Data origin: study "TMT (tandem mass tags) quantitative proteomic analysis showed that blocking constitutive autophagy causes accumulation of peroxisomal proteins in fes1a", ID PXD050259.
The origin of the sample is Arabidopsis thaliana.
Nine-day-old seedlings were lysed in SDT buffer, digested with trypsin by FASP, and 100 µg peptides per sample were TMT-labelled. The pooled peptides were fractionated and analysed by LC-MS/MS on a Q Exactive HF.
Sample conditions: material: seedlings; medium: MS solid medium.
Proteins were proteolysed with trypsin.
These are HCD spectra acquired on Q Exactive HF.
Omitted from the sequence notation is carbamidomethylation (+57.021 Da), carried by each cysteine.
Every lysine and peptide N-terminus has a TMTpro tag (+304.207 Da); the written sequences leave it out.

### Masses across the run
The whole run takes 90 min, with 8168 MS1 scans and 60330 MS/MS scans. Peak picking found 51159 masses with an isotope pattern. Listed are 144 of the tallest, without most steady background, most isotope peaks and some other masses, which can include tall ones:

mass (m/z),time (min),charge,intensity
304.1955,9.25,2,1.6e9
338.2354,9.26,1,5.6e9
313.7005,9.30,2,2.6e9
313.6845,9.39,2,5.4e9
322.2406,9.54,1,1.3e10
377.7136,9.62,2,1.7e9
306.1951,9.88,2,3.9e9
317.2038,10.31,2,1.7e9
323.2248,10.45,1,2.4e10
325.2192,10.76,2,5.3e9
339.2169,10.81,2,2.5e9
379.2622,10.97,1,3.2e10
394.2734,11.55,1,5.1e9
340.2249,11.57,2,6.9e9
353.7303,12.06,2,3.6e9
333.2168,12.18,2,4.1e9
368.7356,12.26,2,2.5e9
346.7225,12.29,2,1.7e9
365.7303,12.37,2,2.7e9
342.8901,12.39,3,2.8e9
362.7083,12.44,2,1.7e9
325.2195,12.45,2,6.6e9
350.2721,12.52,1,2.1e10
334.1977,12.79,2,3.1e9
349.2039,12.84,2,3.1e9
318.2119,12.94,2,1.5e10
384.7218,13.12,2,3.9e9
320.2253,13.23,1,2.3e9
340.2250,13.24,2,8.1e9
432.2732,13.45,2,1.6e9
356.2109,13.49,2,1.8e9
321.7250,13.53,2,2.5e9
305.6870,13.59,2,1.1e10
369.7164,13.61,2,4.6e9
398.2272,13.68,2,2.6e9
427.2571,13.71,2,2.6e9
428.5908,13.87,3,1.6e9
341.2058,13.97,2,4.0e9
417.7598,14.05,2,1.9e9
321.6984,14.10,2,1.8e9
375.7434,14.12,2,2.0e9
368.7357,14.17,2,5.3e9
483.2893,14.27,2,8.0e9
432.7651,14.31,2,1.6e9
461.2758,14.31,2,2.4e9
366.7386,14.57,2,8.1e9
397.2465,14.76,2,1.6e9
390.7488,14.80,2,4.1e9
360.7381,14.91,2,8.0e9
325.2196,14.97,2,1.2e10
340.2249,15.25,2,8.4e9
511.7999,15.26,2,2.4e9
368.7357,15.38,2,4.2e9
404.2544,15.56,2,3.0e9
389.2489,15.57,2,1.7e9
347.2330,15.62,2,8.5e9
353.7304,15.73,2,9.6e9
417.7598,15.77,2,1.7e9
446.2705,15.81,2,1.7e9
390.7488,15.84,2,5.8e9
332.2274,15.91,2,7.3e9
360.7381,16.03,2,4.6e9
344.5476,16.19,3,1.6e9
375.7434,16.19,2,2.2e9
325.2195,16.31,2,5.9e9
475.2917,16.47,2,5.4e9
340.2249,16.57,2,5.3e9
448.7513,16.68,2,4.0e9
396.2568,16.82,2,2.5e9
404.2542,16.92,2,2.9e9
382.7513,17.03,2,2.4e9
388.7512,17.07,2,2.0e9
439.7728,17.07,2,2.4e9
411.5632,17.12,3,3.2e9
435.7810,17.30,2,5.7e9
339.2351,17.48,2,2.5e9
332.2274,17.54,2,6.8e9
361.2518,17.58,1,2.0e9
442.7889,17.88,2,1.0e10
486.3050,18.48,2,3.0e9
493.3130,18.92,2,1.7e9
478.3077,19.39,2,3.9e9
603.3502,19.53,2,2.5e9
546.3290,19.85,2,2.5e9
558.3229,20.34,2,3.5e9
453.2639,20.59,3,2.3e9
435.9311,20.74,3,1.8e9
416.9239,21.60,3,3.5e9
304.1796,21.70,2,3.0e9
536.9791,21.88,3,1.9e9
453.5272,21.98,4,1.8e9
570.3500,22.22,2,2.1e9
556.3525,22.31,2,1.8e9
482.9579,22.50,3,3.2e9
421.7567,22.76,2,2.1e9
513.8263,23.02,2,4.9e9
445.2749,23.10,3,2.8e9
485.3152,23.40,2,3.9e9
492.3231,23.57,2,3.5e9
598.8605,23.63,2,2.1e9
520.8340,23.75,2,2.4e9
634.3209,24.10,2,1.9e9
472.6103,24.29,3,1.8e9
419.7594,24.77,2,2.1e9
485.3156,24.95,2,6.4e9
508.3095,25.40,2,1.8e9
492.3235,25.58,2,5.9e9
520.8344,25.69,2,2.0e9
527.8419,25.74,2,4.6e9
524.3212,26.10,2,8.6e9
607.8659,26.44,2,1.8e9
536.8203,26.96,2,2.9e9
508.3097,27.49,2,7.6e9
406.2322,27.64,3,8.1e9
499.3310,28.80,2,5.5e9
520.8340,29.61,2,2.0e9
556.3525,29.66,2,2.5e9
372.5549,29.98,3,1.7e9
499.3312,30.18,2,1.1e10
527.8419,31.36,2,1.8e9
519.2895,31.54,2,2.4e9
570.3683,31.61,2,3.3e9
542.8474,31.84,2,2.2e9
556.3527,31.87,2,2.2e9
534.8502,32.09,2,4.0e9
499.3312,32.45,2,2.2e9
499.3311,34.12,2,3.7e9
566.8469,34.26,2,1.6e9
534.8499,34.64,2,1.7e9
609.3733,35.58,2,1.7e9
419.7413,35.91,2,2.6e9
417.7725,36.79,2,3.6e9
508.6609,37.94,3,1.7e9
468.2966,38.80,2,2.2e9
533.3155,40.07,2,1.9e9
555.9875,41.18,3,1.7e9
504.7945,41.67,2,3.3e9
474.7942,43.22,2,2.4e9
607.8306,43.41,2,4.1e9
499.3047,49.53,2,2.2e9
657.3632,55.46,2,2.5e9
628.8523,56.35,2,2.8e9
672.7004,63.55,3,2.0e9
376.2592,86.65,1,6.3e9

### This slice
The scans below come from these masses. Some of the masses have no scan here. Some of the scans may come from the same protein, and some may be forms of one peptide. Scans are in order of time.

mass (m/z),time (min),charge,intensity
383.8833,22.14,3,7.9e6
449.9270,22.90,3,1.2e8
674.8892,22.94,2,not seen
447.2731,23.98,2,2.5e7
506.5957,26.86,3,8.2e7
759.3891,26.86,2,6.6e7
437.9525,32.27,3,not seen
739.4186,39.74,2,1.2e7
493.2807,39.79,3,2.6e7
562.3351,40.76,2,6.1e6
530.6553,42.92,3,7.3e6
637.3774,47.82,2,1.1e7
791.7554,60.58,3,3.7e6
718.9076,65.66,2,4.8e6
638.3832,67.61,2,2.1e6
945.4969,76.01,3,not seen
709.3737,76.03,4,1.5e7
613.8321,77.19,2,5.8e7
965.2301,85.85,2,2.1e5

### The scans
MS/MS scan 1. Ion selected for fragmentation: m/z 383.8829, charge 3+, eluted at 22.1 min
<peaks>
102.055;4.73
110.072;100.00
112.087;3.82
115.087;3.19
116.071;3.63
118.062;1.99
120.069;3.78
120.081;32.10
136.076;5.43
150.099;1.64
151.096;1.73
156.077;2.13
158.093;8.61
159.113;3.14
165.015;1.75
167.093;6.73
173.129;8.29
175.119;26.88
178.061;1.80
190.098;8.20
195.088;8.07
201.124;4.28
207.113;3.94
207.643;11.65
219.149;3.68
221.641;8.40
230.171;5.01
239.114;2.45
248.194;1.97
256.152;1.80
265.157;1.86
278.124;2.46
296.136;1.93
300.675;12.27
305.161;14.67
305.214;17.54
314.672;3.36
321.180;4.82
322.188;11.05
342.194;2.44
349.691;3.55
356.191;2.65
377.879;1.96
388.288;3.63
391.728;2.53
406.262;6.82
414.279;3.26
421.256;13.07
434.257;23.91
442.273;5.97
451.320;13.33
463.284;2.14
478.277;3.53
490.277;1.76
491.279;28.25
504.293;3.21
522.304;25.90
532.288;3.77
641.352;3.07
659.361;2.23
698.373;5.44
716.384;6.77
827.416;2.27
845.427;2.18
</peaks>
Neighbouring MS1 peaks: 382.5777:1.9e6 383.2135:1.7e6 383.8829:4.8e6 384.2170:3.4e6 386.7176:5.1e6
ID: EGHTVFR - 99%
Fragment matches:
imm. E: 102.055
imm. H: 110.072
imm. R-NH3: 112.087
imm. F: 120.081
y1-NH3: 158.093
int GH-CO: 167.093
int TV-CO: 173.129
y1: 175.119
int GH: 195.088
int TV: 201.124
int HT: 239.114
int GHT-H2O: 278.124
int GHT: 296.136
y2-NH3: 305.161
whole tag: 305.214
b3++: 314.672
y5-H2O++: 321.180
y2: 322.188
y6-H2O++: 349.691
b4-H2O++: 356.191
precursor-H2O+++: 377.879
a1: 406.262
y3: 421.256
b1: 434.257
a2: 463.284
b2: 491.279
y4-H2O: 504.293
y4: 522.304
y5-H2O: 641.352
y5: 659.361
y6-H2O: 698.373
y6: 716.384

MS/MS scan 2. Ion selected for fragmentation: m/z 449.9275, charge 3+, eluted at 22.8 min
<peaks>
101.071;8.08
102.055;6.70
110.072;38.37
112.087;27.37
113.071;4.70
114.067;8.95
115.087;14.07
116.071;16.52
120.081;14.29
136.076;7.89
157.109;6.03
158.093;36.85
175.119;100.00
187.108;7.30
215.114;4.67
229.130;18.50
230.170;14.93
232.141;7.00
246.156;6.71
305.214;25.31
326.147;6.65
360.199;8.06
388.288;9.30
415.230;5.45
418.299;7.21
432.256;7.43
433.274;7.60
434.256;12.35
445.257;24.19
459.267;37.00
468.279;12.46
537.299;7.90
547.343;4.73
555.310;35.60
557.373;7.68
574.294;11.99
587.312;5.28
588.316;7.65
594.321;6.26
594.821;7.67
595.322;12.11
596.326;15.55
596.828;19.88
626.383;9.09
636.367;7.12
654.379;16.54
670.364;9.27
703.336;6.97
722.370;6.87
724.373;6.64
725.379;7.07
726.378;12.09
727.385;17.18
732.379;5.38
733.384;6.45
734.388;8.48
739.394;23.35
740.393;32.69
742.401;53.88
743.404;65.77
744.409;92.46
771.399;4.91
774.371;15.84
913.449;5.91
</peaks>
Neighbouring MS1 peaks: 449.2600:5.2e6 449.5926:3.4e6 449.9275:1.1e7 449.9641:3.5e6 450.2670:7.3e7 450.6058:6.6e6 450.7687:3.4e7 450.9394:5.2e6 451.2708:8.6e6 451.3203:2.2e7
ID: LRAEDVQGR - 99%
Fragment matches:
imm. Q: 101.071
imm. E: 102.055
imm. R-NH3: 112.087
y1-H2O: 157.109
y1-NH3: 158.093
y1: 175.119
y2-NH3: 215.114
y2: 232.141
whole tag: 305.214
y3: 360.199
b1: 418.299
b5++: 445.257
y4: 459.267
b2-NH3: 557.373
y5: 574.294
y6: 703.336
y7: 774.371
y8-NH3: 913.449

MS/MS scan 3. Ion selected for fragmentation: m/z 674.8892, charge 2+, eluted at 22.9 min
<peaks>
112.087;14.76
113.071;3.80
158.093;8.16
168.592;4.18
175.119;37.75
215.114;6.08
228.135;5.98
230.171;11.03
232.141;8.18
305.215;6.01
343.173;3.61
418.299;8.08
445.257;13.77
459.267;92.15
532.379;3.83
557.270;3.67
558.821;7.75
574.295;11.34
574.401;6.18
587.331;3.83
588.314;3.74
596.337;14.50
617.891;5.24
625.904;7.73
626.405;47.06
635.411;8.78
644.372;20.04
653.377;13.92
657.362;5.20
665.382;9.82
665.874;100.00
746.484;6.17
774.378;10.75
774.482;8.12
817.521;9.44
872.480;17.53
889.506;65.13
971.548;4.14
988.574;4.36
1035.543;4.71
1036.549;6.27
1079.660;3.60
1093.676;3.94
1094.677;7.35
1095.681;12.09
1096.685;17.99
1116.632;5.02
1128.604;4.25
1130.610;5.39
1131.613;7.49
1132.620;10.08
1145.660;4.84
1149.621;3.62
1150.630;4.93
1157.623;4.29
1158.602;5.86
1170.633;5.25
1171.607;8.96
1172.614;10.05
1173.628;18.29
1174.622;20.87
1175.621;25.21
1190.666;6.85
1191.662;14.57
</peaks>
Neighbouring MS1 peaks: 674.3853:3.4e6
ID: LRAEDVQGR selected as M+1 - 99%
Fragment matches:
imm. R-NH3: 112.087
y1-NH3: 158.093
y1: 175.119
y2-NH3: 215.114
int VQ: 228.135
y2: 232.141
whole tag: 305.215
y3-NH3: 343.173
b1: 418.299
b5++: 445.257
y4: 459.267
y5-NH3: 557.270
b7++: 558.821
y5: 574.295
b2: 574.401
b8++: 587.331
precursor-H2O++: 665.382
precursor-NH3++: 665.874
a4: 746.484
y7: 774.378
b4: 774.482
b5-NH3: 872.480
b5: 889.506
b6-NH3: 971.548
b6: 988.574
b7: 1116.632

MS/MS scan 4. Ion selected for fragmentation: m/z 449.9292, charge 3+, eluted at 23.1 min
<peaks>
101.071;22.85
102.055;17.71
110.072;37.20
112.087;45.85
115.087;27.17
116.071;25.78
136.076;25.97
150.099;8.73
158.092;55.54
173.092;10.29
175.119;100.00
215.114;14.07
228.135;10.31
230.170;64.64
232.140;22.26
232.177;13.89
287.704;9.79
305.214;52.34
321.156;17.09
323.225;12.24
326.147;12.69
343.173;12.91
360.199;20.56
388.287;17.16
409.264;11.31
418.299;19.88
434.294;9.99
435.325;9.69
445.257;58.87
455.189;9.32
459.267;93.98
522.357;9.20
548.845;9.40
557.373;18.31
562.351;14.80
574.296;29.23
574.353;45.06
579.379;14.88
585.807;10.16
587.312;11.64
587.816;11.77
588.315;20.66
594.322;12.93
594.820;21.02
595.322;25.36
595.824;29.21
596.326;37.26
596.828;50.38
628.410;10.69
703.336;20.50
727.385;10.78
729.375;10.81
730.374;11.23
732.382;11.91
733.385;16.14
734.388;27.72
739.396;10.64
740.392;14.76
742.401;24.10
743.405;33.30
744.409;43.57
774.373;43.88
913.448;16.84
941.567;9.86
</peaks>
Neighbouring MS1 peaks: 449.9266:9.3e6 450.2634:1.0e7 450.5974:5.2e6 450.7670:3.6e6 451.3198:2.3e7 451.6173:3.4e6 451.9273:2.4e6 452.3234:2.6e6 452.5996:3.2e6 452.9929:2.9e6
The same precursor as scan 2 and at about the same time. The peaks in common include scan 2's b5++, y1, y2, y3, y4, y5, y6 and y7.
ID: LRAEDVQGR - 99%
Fragment matches:
imm. Q: 101.071
imm. E: 102.055
imm. R-NH3: 112.087
y1-NH3: 158.092
y1: 175.119
y2-NH3: 215.114
y2: 232.140
b2++: 287.704
whole tag: 305.214
b3++: 323.225
y3-NH3: 343.173
y3: 360.199
b1: 418.299
b5++: 445.257
y4: 459.267
b2-NH3: 557.373
y5: 574.296
b3-NH3: 628.410
y6: 703.336
y7: 774.373
y8-NH3: 913.448

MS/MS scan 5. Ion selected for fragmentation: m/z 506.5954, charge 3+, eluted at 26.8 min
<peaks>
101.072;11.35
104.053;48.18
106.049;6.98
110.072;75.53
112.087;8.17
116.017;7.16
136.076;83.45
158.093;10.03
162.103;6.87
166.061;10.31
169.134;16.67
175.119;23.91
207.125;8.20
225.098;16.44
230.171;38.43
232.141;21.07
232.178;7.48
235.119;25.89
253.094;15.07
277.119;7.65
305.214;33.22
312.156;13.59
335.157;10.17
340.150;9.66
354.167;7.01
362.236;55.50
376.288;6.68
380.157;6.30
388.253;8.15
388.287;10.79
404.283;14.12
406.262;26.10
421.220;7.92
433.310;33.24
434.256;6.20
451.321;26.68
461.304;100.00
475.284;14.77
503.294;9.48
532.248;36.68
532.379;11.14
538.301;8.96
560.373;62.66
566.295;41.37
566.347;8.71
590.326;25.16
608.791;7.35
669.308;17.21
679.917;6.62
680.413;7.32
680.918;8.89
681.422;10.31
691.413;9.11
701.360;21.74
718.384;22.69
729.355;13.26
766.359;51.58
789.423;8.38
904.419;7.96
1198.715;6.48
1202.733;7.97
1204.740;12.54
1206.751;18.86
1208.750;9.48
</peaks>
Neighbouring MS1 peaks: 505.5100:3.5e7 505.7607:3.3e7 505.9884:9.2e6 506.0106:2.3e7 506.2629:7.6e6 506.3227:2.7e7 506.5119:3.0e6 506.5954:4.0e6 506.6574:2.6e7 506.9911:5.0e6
ID: TCYAQSSQIR - 99%
Fragment matches:
imm. Q: 101.072
imm. R-NH3: 112.087
imm. Y: 136.076
y1-NH3: 158.093
y1: 175.119
whole tag: 305.214
b1: 406.262
y4: 503.294
a2: 538.301
b2: 566.295
y5: 590.326
a3: 701.360
y6: 718.384
b3: 729.355
y7: 789.423

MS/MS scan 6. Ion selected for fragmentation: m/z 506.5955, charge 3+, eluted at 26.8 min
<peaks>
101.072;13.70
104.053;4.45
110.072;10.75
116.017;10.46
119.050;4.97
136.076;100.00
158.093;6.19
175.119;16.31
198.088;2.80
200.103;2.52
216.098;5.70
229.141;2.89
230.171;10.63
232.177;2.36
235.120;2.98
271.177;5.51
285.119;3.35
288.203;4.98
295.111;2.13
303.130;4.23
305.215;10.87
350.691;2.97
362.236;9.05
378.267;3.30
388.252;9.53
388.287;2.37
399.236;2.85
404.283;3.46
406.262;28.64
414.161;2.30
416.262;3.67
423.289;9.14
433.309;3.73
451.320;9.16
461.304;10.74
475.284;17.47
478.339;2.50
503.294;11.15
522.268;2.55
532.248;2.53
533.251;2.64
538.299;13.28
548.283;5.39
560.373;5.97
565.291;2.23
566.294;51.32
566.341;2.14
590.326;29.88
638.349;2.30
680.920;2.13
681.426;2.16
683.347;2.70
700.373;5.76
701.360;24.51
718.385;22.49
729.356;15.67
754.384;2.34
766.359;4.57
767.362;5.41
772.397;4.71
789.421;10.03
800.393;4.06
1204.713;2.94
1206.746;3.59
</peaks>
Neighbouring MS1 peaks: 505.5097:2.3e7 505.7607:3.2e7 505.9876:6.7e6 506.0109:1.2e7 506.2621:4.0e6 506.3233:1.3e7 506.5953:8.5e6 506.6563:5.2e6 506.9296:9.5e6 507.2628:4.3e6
The same precursor as scan 5 and at about the same time. The peaks in common include scan 5's b1, b2, b3, y1, y4, y5, y6 and y7.
ID: TCYAQSSQIR - 99%
Fragment matches:
imm. Q: 101.072
imm. Y: 136.076
y1-NH3: 158.093
y1: 175.119
int QS-H2O: 198.088
int AQ: 200.103
int QS: 216.098
y2-NH3: 271.177
int QSS-H2O: 285.119
y2: 288.203
int QSS: 303.130
whole tag: 305.215
y6-H2O++: 350.691
a1: 378.267
y3-NH3: 399.236
b1: 406.262
y3: 416.262
y4: 503.294
a2: 538.299
b2-H2O: 548.283
b2: 566.294
y5: 590.326
y6-H2O: 700.373
a3: 701.360
y6: 718.385
b3: 729.356
y7-NH3: 772.397
y7: 789.421
b4: 800.393

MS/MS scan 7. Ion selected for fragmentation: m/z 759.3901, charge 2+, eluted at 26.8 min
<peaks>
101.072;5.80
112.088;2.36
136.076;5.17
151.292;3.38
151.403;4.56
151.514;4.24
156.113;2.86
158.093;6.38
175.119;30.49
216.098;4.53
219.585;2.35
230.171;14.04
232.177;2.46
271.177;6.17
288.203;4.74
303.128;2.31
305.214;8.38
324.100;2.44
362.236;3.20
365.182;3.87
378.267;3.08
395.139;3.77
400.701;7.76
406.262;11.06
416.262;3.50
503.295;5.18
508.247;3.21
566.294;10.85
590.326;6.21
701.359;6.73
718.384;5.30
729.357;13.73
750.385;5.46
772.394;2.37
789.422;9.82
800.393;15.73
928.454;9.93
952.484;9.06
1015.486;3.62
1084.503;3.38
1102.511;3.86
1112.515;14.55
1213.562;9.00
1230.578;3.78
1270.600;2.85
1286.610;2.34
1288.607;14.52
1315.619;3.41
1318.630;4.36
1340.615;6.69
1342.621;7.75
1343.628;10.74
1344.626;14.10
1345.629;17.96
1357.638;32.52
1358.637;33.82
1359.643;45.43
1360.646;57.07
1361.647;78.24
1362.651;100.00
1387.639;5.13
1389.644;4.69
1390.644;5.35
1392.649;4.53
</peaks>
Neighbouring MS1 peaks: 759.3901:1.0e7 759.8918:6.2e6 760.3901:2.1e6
Same neutral mass as scan 6, in a different charge state and at about the same time. The peaks in common include that scan's b4, y1, y2, y3, y4, y5, y6 and y7.
ID: TCYAQSSQIR - 99%
Fragment matches:
imm. Q: 101.072
imm. R-NH3: 112.088
imm. Y: 136.076
y1-NH3: 158.093
y1: 175.119
y2-NH3: 271.177
y2: 288.203
int QSS: 303.128
whole tag: 305.214
a1: 378.267
int CYA: 395.139
b1: 406.262
y3: 416.262
y4: 503.295
b2: 566.294
y5: 590.326
a3: 701.359
y6: 718.384
b3: 729.357
precursor-H2O++: 750.385
y7-NH3: 772.394
y7: 789.422
b4: 800.393
b5: 928.454
y8: 952.484
b6: 1015.486
b7-H2O: 1084.503
b7: 1102.511
y9: 1112.515
b8: 1230.578

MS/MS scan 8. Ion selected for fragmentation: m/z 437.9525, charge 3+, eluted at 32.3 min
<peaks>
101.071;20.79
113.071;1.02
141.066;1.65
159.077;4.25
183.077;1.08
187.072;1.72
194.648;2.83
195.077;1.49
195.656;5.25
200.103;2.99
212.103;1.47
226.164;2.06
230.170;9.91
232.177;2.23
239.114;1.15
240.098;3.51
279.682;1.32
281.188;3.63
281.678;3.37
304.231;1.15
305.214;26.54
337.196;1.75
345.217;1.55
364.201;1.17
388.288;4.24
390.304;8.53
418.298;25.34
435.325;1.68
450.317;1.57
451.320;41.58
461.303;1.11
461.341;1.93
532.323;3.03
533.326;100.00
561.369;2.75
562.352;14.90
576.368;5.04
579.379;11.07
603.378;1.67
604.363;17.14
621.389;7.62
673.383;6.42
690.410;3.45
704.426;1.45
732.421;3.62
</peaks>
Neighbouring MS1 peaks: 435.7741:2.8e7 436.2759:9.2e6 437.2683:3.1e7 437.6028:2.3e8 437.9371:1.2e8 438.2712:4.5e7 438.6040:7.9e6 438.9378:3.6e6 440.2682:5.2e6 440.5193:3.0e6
ID: unknown

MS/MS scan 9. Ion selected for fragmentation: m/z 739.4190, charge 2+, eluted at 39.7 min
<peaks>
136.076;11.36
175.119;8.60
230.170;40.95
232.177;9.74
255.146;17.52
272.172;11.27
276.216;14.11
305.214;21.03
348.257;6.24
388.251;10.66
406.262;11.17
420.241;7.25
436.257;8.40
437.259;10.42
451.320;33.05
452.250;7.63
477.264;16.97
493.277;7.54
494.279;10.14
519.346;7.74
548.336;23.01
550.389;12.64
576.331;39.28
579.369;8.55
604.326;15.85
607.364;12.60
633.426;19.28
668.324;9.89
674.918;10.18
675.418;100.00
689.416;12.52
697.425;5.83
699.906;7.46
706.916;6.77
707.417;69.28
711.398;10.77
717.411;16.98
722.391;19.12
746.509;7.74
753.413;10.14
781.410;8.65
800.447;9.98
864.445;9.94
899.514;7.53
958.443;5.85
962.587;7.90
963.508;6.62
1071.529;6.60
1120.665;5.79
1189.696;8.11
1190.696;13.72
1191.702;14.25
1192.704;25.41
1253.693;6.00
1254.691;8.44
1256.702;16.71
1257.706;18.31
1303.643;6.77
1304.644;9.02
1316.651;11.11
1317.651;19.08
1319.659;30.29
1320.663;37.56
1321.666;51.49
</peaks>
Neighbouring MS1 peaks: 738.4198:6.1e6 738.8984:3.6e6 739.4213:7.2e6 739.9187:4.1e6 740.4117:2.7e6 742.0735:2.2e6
ID: M[Oxidation]SEIM[Oxidation]VK - 90%
Fragment matches:
whole tag: 305.214
y1: 451.320
b1: 452.250
y2: 550.389
b3-CH4SO: 604.326
y3-CH4SO: 633.426
b3: 668.324
y3: 697.425
precursor-CH4SO++: 707.417
b4-CH4SO: 717.411
y4-CH4SO: 746.509
a4: 753.413
b4: 781.410
b5-CH4SO: 864.445
y6-CH4SO: 962.587

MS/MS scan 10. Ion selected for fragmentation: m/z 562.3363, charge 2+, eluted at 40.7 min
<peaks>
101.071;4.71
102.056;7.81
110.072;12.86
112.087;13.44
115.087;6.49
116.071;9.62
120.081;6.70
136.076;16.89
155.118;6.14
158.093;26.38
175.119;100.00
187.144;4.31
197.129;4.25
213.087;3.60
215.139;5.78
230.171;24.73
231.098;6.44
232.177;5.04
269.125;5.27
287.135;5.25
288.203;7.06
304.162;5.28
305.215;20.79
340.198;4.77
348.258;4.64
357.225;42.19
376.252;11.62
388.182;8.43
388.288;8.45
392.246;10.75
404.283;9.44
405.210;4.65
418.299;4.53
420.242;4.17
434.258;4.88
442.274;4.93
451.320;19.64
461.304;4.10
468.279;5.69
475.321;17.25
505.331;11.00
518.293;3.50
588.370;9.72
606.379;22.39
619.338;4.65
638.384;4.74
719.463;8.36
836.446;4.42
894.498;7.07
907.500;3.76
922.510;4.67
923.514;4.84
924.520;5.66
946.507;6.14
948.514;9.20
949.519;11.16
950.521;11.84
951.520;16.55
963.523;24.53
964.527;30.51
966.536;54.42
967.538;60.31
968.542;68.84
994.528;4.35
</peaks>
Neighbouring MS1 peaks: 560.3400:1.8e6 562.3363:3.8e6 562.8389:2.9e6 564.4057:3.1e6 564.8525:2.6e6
ID: SLTLTER - 99%
Fragment matches:
imm. E: 102.056
imm. R-NH3: 112.087
y1-NH3: 158.093
y1: 175.119
y2-NH3: 287.135
y2: 304.162
whole tag: 305.215
y3-NH3: 388.182
b1: 392.246
y3: 405.210
b2: 505.331
y4: 518.293
b3-H2O: 588.370
b3: 606.379
y5: 619.338
b4: 719.463

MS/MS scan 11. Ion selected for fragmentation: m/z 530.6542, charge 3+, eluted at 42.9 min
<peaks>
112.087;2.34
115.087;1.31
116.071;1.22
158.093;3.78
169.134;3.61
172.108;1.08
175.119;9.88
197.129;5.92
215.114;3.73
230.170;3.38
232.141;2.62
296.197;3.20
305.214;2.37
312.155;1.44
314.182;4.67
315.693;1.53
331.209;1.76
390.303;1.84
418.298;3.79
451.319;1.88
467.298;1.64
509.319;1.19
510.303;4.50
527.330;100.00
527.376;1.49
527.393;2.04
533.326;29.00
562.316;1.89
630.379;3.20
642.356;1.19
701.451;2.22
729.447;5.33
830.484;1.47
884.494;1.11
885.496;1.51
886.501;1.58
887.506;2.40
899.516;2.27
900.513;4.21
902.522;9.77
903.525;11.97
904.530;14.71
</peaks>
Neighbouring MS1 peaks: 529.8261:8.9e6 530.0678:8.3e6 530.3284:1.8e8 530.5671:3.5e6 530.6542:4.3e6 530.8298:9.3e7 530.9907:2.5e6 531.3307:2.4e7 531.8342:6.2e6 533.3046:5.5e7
ID: no peptide assigned

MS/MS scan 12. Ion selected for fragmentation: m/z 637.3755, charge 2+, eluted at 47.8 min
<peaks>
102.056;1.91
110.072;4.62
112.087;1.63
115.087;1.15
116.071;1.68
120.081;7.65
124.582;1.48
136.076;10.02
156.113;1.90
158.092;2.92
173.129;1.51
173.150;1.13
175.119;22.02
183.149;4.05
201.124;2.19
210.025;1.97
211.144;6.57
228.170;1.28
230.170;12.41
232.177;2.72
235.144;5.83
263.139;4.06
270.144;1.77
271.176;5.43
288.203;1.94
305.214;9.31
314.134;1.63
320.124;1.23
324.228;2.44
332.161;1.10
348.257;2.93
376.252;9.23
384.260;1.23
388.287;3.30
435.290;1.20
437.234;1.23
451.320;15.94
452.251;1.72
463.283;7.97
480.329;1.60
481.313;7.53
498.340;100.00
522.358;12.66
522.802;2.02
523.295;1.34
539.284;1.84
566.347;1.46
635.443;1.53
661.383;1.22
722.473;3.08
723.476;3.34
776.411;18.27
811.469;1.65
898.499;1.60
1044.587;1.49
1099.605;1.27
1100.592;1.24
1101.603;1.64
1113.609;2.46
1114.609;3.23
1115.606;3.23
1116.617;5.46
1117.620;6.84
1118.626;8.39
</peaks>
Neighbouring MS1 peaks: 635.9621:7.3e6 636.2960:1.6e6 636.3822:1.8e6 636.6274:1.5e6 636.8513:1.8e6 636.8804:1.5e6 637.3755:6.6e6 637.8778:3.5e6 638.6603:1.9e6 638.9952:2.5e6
ID: ASPTDPLLR - 90%
Fragment matches:
imm. R-NH3: 112.087
y1-NH3: 158.092
y1: 175.119
int PL-CO: 183.149
int PL: 211.144
y2-NH3: 271.176
y2: 288.203
whole tag: 305.214
int PTD: 314.134
int PLL: 324.228
a1: 348.257
b1: 376.252
y3-NH3: 384.260
a2: 435.290
b2: 463.283
y4-H2O: 480.329
y4-NH3: 481.313
y4: 498.340
b4: 661.383
b5: 776.411
y7: 811.469
y8: 898.499

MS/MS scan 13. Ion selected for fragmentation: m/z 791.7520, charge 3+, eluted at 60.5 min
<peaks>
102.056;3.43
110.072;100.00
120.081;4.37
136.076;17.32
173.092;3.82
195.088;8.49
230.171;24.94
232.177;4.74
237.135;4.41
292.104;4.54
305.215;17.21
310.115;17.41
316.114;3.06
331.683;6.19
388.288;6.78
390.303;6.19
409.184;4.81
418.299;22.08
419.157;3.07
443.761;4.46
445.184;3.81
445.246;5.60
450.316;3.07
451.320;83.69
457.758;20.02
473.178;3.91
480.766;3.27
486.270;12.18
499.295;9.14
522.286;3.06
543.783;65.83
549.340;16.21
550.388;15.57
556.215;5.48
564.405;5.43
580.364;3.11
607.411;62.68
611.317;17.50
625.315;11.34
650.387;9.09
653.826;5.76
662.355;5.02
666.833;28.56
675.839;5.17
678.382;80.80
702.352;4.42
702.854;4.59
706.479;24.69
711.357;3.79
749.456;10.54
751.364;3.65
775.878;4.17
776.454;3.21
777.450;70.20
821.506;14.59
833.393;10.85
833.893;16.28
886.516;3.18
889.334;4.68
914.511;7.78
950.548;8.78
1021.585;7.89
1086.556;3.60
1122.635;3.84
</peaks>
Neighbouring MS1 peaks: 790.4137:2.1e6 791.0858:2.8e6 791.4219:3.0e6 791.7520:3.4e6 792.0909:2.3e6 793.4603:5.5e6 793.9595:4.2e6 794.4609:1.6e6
ID: LMEVHGDYTAEDVGVK selected as M+2 - 99%
Fragment matches:
imm. E: 102.056
imm. H: 110.072
imm. Y: 136.076
int TA: 173.092
int HG: 195.088
int VH: 237.135
whole tag: 305.215
int HGD: 310.115
int AED: 316.114
a1: 390.303
int VHGD: 409.184
b1: 418.299
y1: 451.320
b5++: 457.758
int HGDY: 473.178
b6++: 486.270
b7++: 543.783
b2: 549.340
y2: 550.388
y3: 607.411
b8++: 625.315
a3: 650.387
b9-H2O++: 666.833
b9++: 675.839
b3: 678.382
b10-H2O++: 702.352
b10-H2O++ M+1: 702.854
y4: 706.479
b10++: 711.357
a4: 749.456
b11++: 775.878
b4: 777.450
y5: 821.506
b12++: 833.393
b12++ M+1: 833.893
a5: 886.516
b5: 914.511
y6: 950.548
y7: 1021.585
b7: 1086.556
y8: 1122.635

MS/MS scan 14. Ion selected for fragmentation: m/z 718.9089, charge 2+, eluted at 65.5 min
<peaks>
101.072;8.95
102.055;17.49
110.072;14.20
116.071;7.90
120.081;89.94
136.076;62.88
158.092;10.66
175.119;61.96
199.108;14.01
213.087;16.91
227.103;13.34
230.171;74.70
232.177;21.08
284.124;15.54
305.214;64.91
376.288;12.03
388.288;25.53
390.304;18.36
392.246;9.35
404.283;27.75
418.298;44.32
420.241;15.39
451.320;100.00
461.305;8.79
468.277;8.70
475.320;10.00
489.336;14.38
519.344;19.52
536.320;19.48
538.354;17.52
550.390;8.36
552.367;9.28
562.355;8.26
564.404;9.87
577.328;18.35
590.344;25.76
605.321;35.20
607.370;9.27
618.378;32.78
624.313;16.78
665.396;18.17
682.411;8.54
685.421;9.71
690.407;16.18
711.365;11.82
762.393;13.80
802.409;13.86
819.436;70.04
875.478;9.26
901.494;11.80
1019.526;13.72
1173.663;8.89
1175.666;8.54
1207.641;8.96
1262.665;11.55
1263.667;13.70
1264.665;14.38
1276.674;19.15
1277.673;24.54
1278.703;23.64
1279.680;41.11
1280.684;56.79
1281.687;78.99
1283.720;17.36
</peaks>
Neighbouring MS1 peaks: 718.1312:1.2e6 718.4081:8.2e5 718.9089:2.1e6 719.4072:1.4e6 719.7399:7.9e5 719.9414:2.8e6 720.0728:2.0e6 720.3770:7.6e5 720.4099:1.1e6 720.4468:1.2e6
ID: LAEPGEFTLR - 98%
Fragment matches:
imm. E: 102.055
imm. F: 120.081
y1-NH3: 158.092
y1: 175.119
int EPG: 284.124
whole tag: 305.214
a1: 390.304
b1: 418.298
b2: 489.336
y4: 536.320
b3: 618.378
y7-NH3: 802.409
y7: 819.436
b6: 901.494

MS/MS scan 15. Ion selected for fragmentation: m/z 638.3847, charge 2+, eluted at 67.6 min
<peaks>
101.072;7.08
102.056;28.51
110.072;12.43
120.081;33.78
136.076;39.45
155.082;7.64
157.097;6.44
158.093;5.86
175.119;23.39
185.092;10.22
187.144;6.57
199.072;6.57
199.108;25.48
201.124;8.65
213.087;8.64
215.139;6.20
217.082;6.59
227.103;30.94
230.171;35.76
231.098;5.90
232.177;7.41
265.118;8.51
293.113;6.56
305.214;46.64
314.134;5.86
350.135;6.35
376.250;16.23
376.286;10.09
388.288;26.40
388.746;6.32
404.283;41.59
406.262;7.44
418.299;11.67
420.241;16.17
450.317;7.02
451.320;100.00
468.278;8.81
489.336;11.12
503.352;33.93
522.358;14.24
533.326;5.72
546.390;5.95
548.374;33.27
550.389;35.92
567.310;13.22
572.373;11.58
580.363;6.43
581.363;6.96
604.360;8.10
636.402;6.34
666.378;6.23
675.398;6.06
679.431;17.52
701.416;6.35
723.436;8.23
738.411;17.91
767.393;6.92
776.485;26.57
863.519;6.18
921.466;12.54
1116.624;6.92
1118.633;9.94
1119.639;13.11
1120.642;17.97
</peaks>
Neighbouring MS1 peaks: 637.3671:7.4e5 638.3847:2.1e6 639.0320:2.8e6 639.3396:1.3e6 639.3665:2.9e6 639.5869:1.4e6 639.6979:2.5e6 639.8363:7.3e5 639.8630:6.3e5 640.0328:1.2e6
ID: VAEALELAR - 90%
Fragment matches:
imm. E: 102.056
y1-NH3: 158.093
y1: 175.119
whole tag: 305.214
a1: 376.286
b1: 404.283
b3: 604.360
b4: 675.398

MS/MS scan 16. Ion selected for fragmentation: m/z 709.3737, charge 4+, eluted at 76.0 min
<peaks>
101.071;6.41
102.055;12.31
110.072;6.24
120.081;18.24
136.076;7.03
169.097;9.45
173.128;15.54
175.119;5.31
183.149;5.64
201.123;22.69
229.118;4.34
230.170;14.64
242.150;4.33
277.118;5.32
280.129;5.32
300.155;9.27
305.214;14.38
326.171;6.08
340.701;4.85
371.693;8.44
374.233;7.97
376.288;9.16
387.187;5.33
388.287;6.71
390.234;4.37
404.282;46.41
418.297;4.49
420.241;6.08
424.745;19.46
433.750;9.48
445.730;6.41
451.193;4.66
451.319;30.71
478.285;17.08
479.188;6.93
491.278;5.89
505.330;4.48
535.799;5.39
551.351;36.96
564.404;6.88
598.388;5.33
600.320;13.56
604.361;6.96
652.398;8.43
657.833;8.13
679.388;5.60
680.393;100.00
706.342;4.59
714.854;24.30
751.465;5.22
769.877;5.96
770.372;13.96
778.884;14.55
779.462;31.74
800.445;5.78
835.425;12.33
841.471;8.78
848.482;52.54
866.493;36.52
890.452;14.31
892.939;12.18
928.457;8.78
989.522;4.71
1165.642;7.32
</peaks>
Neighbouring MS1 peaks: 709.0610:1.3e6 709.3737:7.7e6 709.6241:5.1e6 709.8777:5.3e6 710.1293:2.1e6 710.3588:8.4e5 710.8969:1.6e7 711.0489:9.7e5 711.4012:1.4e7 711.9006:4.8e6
ID: VFEVSLADLQNDEDNAYRK - 99%
Fragment matches:
imm. Q: 101.071
imm. E: 102.055
imm. F: 120.081
imm. Y: 136.076
int SL-CO: 173.128
int SL: 201.123
int EV: 229.118
int LQ: 242.150
int FE: 277.118
int LAD: 300.155
whole tag: 305.214
a1: 376.288
int SLAD: 387.187
b1: 404.282
y1: 451.319
y5++: 478.285
y6++: 535.799
b2: 551.351
y7++: 600.320
a3: 652.398
y8++: 657.833
b3: 680.393
y9-NH3++: 706.342
y9++: 714.854
a4: 751.465
y10-H2O++: 769.877
y10-NH3++: 770.372
y10++: 778.884
b4: 779.462
y11++: 835.425
b5-H2O: 848.482
b5: 866.493
y12++: 892.939
y13++: 928.457
b8: 1165.642

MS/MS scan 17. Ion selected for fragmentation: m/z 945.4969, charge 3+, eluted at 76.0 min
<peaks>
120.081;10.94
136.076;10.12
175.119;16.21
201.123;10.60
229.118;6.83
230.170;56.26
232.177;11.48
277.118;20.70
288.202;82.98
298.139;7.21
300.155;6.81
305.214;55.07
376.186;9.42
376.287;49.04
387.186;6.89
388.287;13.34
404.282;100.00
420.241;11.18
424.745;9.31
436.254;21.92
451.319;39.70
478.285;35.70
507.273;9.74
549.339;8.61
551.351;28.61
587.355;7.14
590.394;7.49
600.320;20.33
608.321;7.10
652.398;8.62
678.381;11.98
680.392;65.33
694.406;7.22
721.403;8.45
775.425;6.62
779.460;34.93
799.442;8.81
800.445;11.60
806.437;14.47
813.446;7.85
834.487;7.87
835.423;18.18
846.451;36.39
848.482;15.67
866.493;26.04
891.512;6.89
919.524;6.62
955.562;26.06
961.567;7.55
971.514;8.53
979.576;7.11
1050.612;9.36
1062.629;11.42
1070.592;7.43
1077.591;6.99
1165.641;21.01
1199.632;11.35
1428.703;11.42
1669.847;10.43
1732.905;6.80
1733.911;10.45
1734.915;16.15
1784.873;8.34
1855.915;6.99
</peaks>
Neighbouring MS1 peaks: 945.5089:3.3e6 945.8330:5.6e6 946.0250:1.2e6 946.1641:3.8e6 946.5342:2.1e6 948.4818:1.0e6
Same neutral mass as scan 16, at another charge and at about the same time. Recurring here: scan 16's b3, b4, b5, b8, y1, y5++, y7++ and y11++.
ID: VFEVSLADLQNDEDNAYRK - 99%
Fragment matches:
imm. F: 120.081
imm. Y: 136.076
int SL: 201.123
int EV: 229.118
int FE: 277.118
int LAD: 300.155
whole tag: 305.214
int FEV: 376.186
a1: 376.287
int SLAD: 387.186
b1: 404.282
y1: 451.319
y5++: 478.285
b2: 551.351
y2-NH3: 590.394
y7++: 600.320
a3: 652.398
b3: 680.392
b4: 779.460
y11++: 835.423
b5-H2O: 848.482
b5: 866.493
y5: 955.562
b6-H2O: 961.567
b6: 979.576
b7: 1050.612
y6: 1070.592
b8: 1165.641
y7: 1199.632
y9: 1428.703
y11: 1669.847
y12: 1784.873
y13: 1855.915
Probable second peptide in the scan: MLEQIGTPEALDLR (2+, m/z 945.52): y1 175.119, y2 288.202, b2 549.339, y5 587.355, b3 678.381, b4 806.437, y7 813.446, b5 919.524, y9 971.514, b7 1077.591

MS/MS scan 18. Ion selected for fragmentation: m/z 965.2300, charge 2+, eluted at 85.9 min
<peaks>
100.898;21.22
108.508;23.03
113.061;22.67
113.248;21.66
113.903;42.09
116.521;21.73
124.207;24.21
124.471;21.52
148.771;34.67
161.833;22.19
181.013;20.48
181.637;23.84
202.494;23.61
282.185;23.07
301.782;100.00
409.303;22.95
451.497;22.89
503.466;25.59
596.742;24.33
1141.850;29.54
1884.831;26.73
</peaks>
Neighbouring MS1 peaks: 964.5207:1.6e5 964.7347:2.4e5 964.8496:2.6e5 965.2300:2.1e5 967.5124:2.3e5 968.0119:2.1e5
ID: unidentified

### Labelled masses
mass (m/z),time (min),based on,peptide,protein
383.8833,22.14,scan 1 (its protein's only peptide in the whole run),EGHTVFR,At4g16580 (rests on one peptide)
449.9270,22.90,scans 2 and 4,LRAEDVQGR,RPS3AB (or a close relative)
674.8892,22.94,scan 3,LRAEDVQGR selected as M+1,RPS3AB (or a close relative)
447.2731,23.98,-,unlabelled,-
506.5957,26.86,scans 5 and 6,TCYAQSSQIR,RPS3AB (or a close relative)
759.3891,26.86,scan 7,TCYAQSSQIR,RPS3AB (or a close relative)
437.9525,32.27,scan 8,unlabelled,-
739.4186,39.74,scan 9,M[Oxidation]SEIM[Oxidation]VK,RPS3AB
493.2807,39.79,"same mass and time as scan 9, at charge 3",M[Oxidation]SEIM[Oxidation]VK,RPS3AB
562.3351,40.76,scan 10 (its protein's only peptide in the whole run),SLTLTER,U3 small nucleolar ribonucleoprotein protein IMP3 (A0A7G2F8N7) (rests on one peptide)
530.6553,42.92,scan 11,unlabelled,-
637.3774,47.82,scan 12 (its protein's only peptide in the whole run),ASPTDPLLR,AT5g05990/K18J17_19 (Q9FI87) (rests on one peptide)
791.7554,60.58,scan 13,LMEVHGDYTAEDVGVK selected as M+2,RPS3AB
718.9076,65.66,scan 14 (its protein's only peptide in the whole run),LAEPGEFTLR,hypothetical protein (A0A7G2E5H3) (rests on one peptide)
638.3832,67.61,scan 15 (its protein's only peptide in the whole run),VAEALELAR,hypothetical protein (A0A178V8E6) (rests on one peptide)
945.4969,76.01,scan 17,VFEVSLADLQNDEDNAYRK,RPS3AB
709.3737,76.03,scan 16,VFEVSLADLQNDEDNAYRK,RPS3AB
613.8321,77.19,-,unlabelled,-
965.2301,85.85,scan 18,unlabelled,-

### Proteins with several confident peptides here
- Scans 2, 3, 4, 5, 6, 7, 9, 13, 16 and 17: 5 peptides of Small ribosomal subunit protein eS1y (RPS3AB, Q42262). These scans cover residues 65-83, 86-94, 153-162, 168-174 and 228-243 of its 262 residues. 2 of the peptides could also come from a close relative.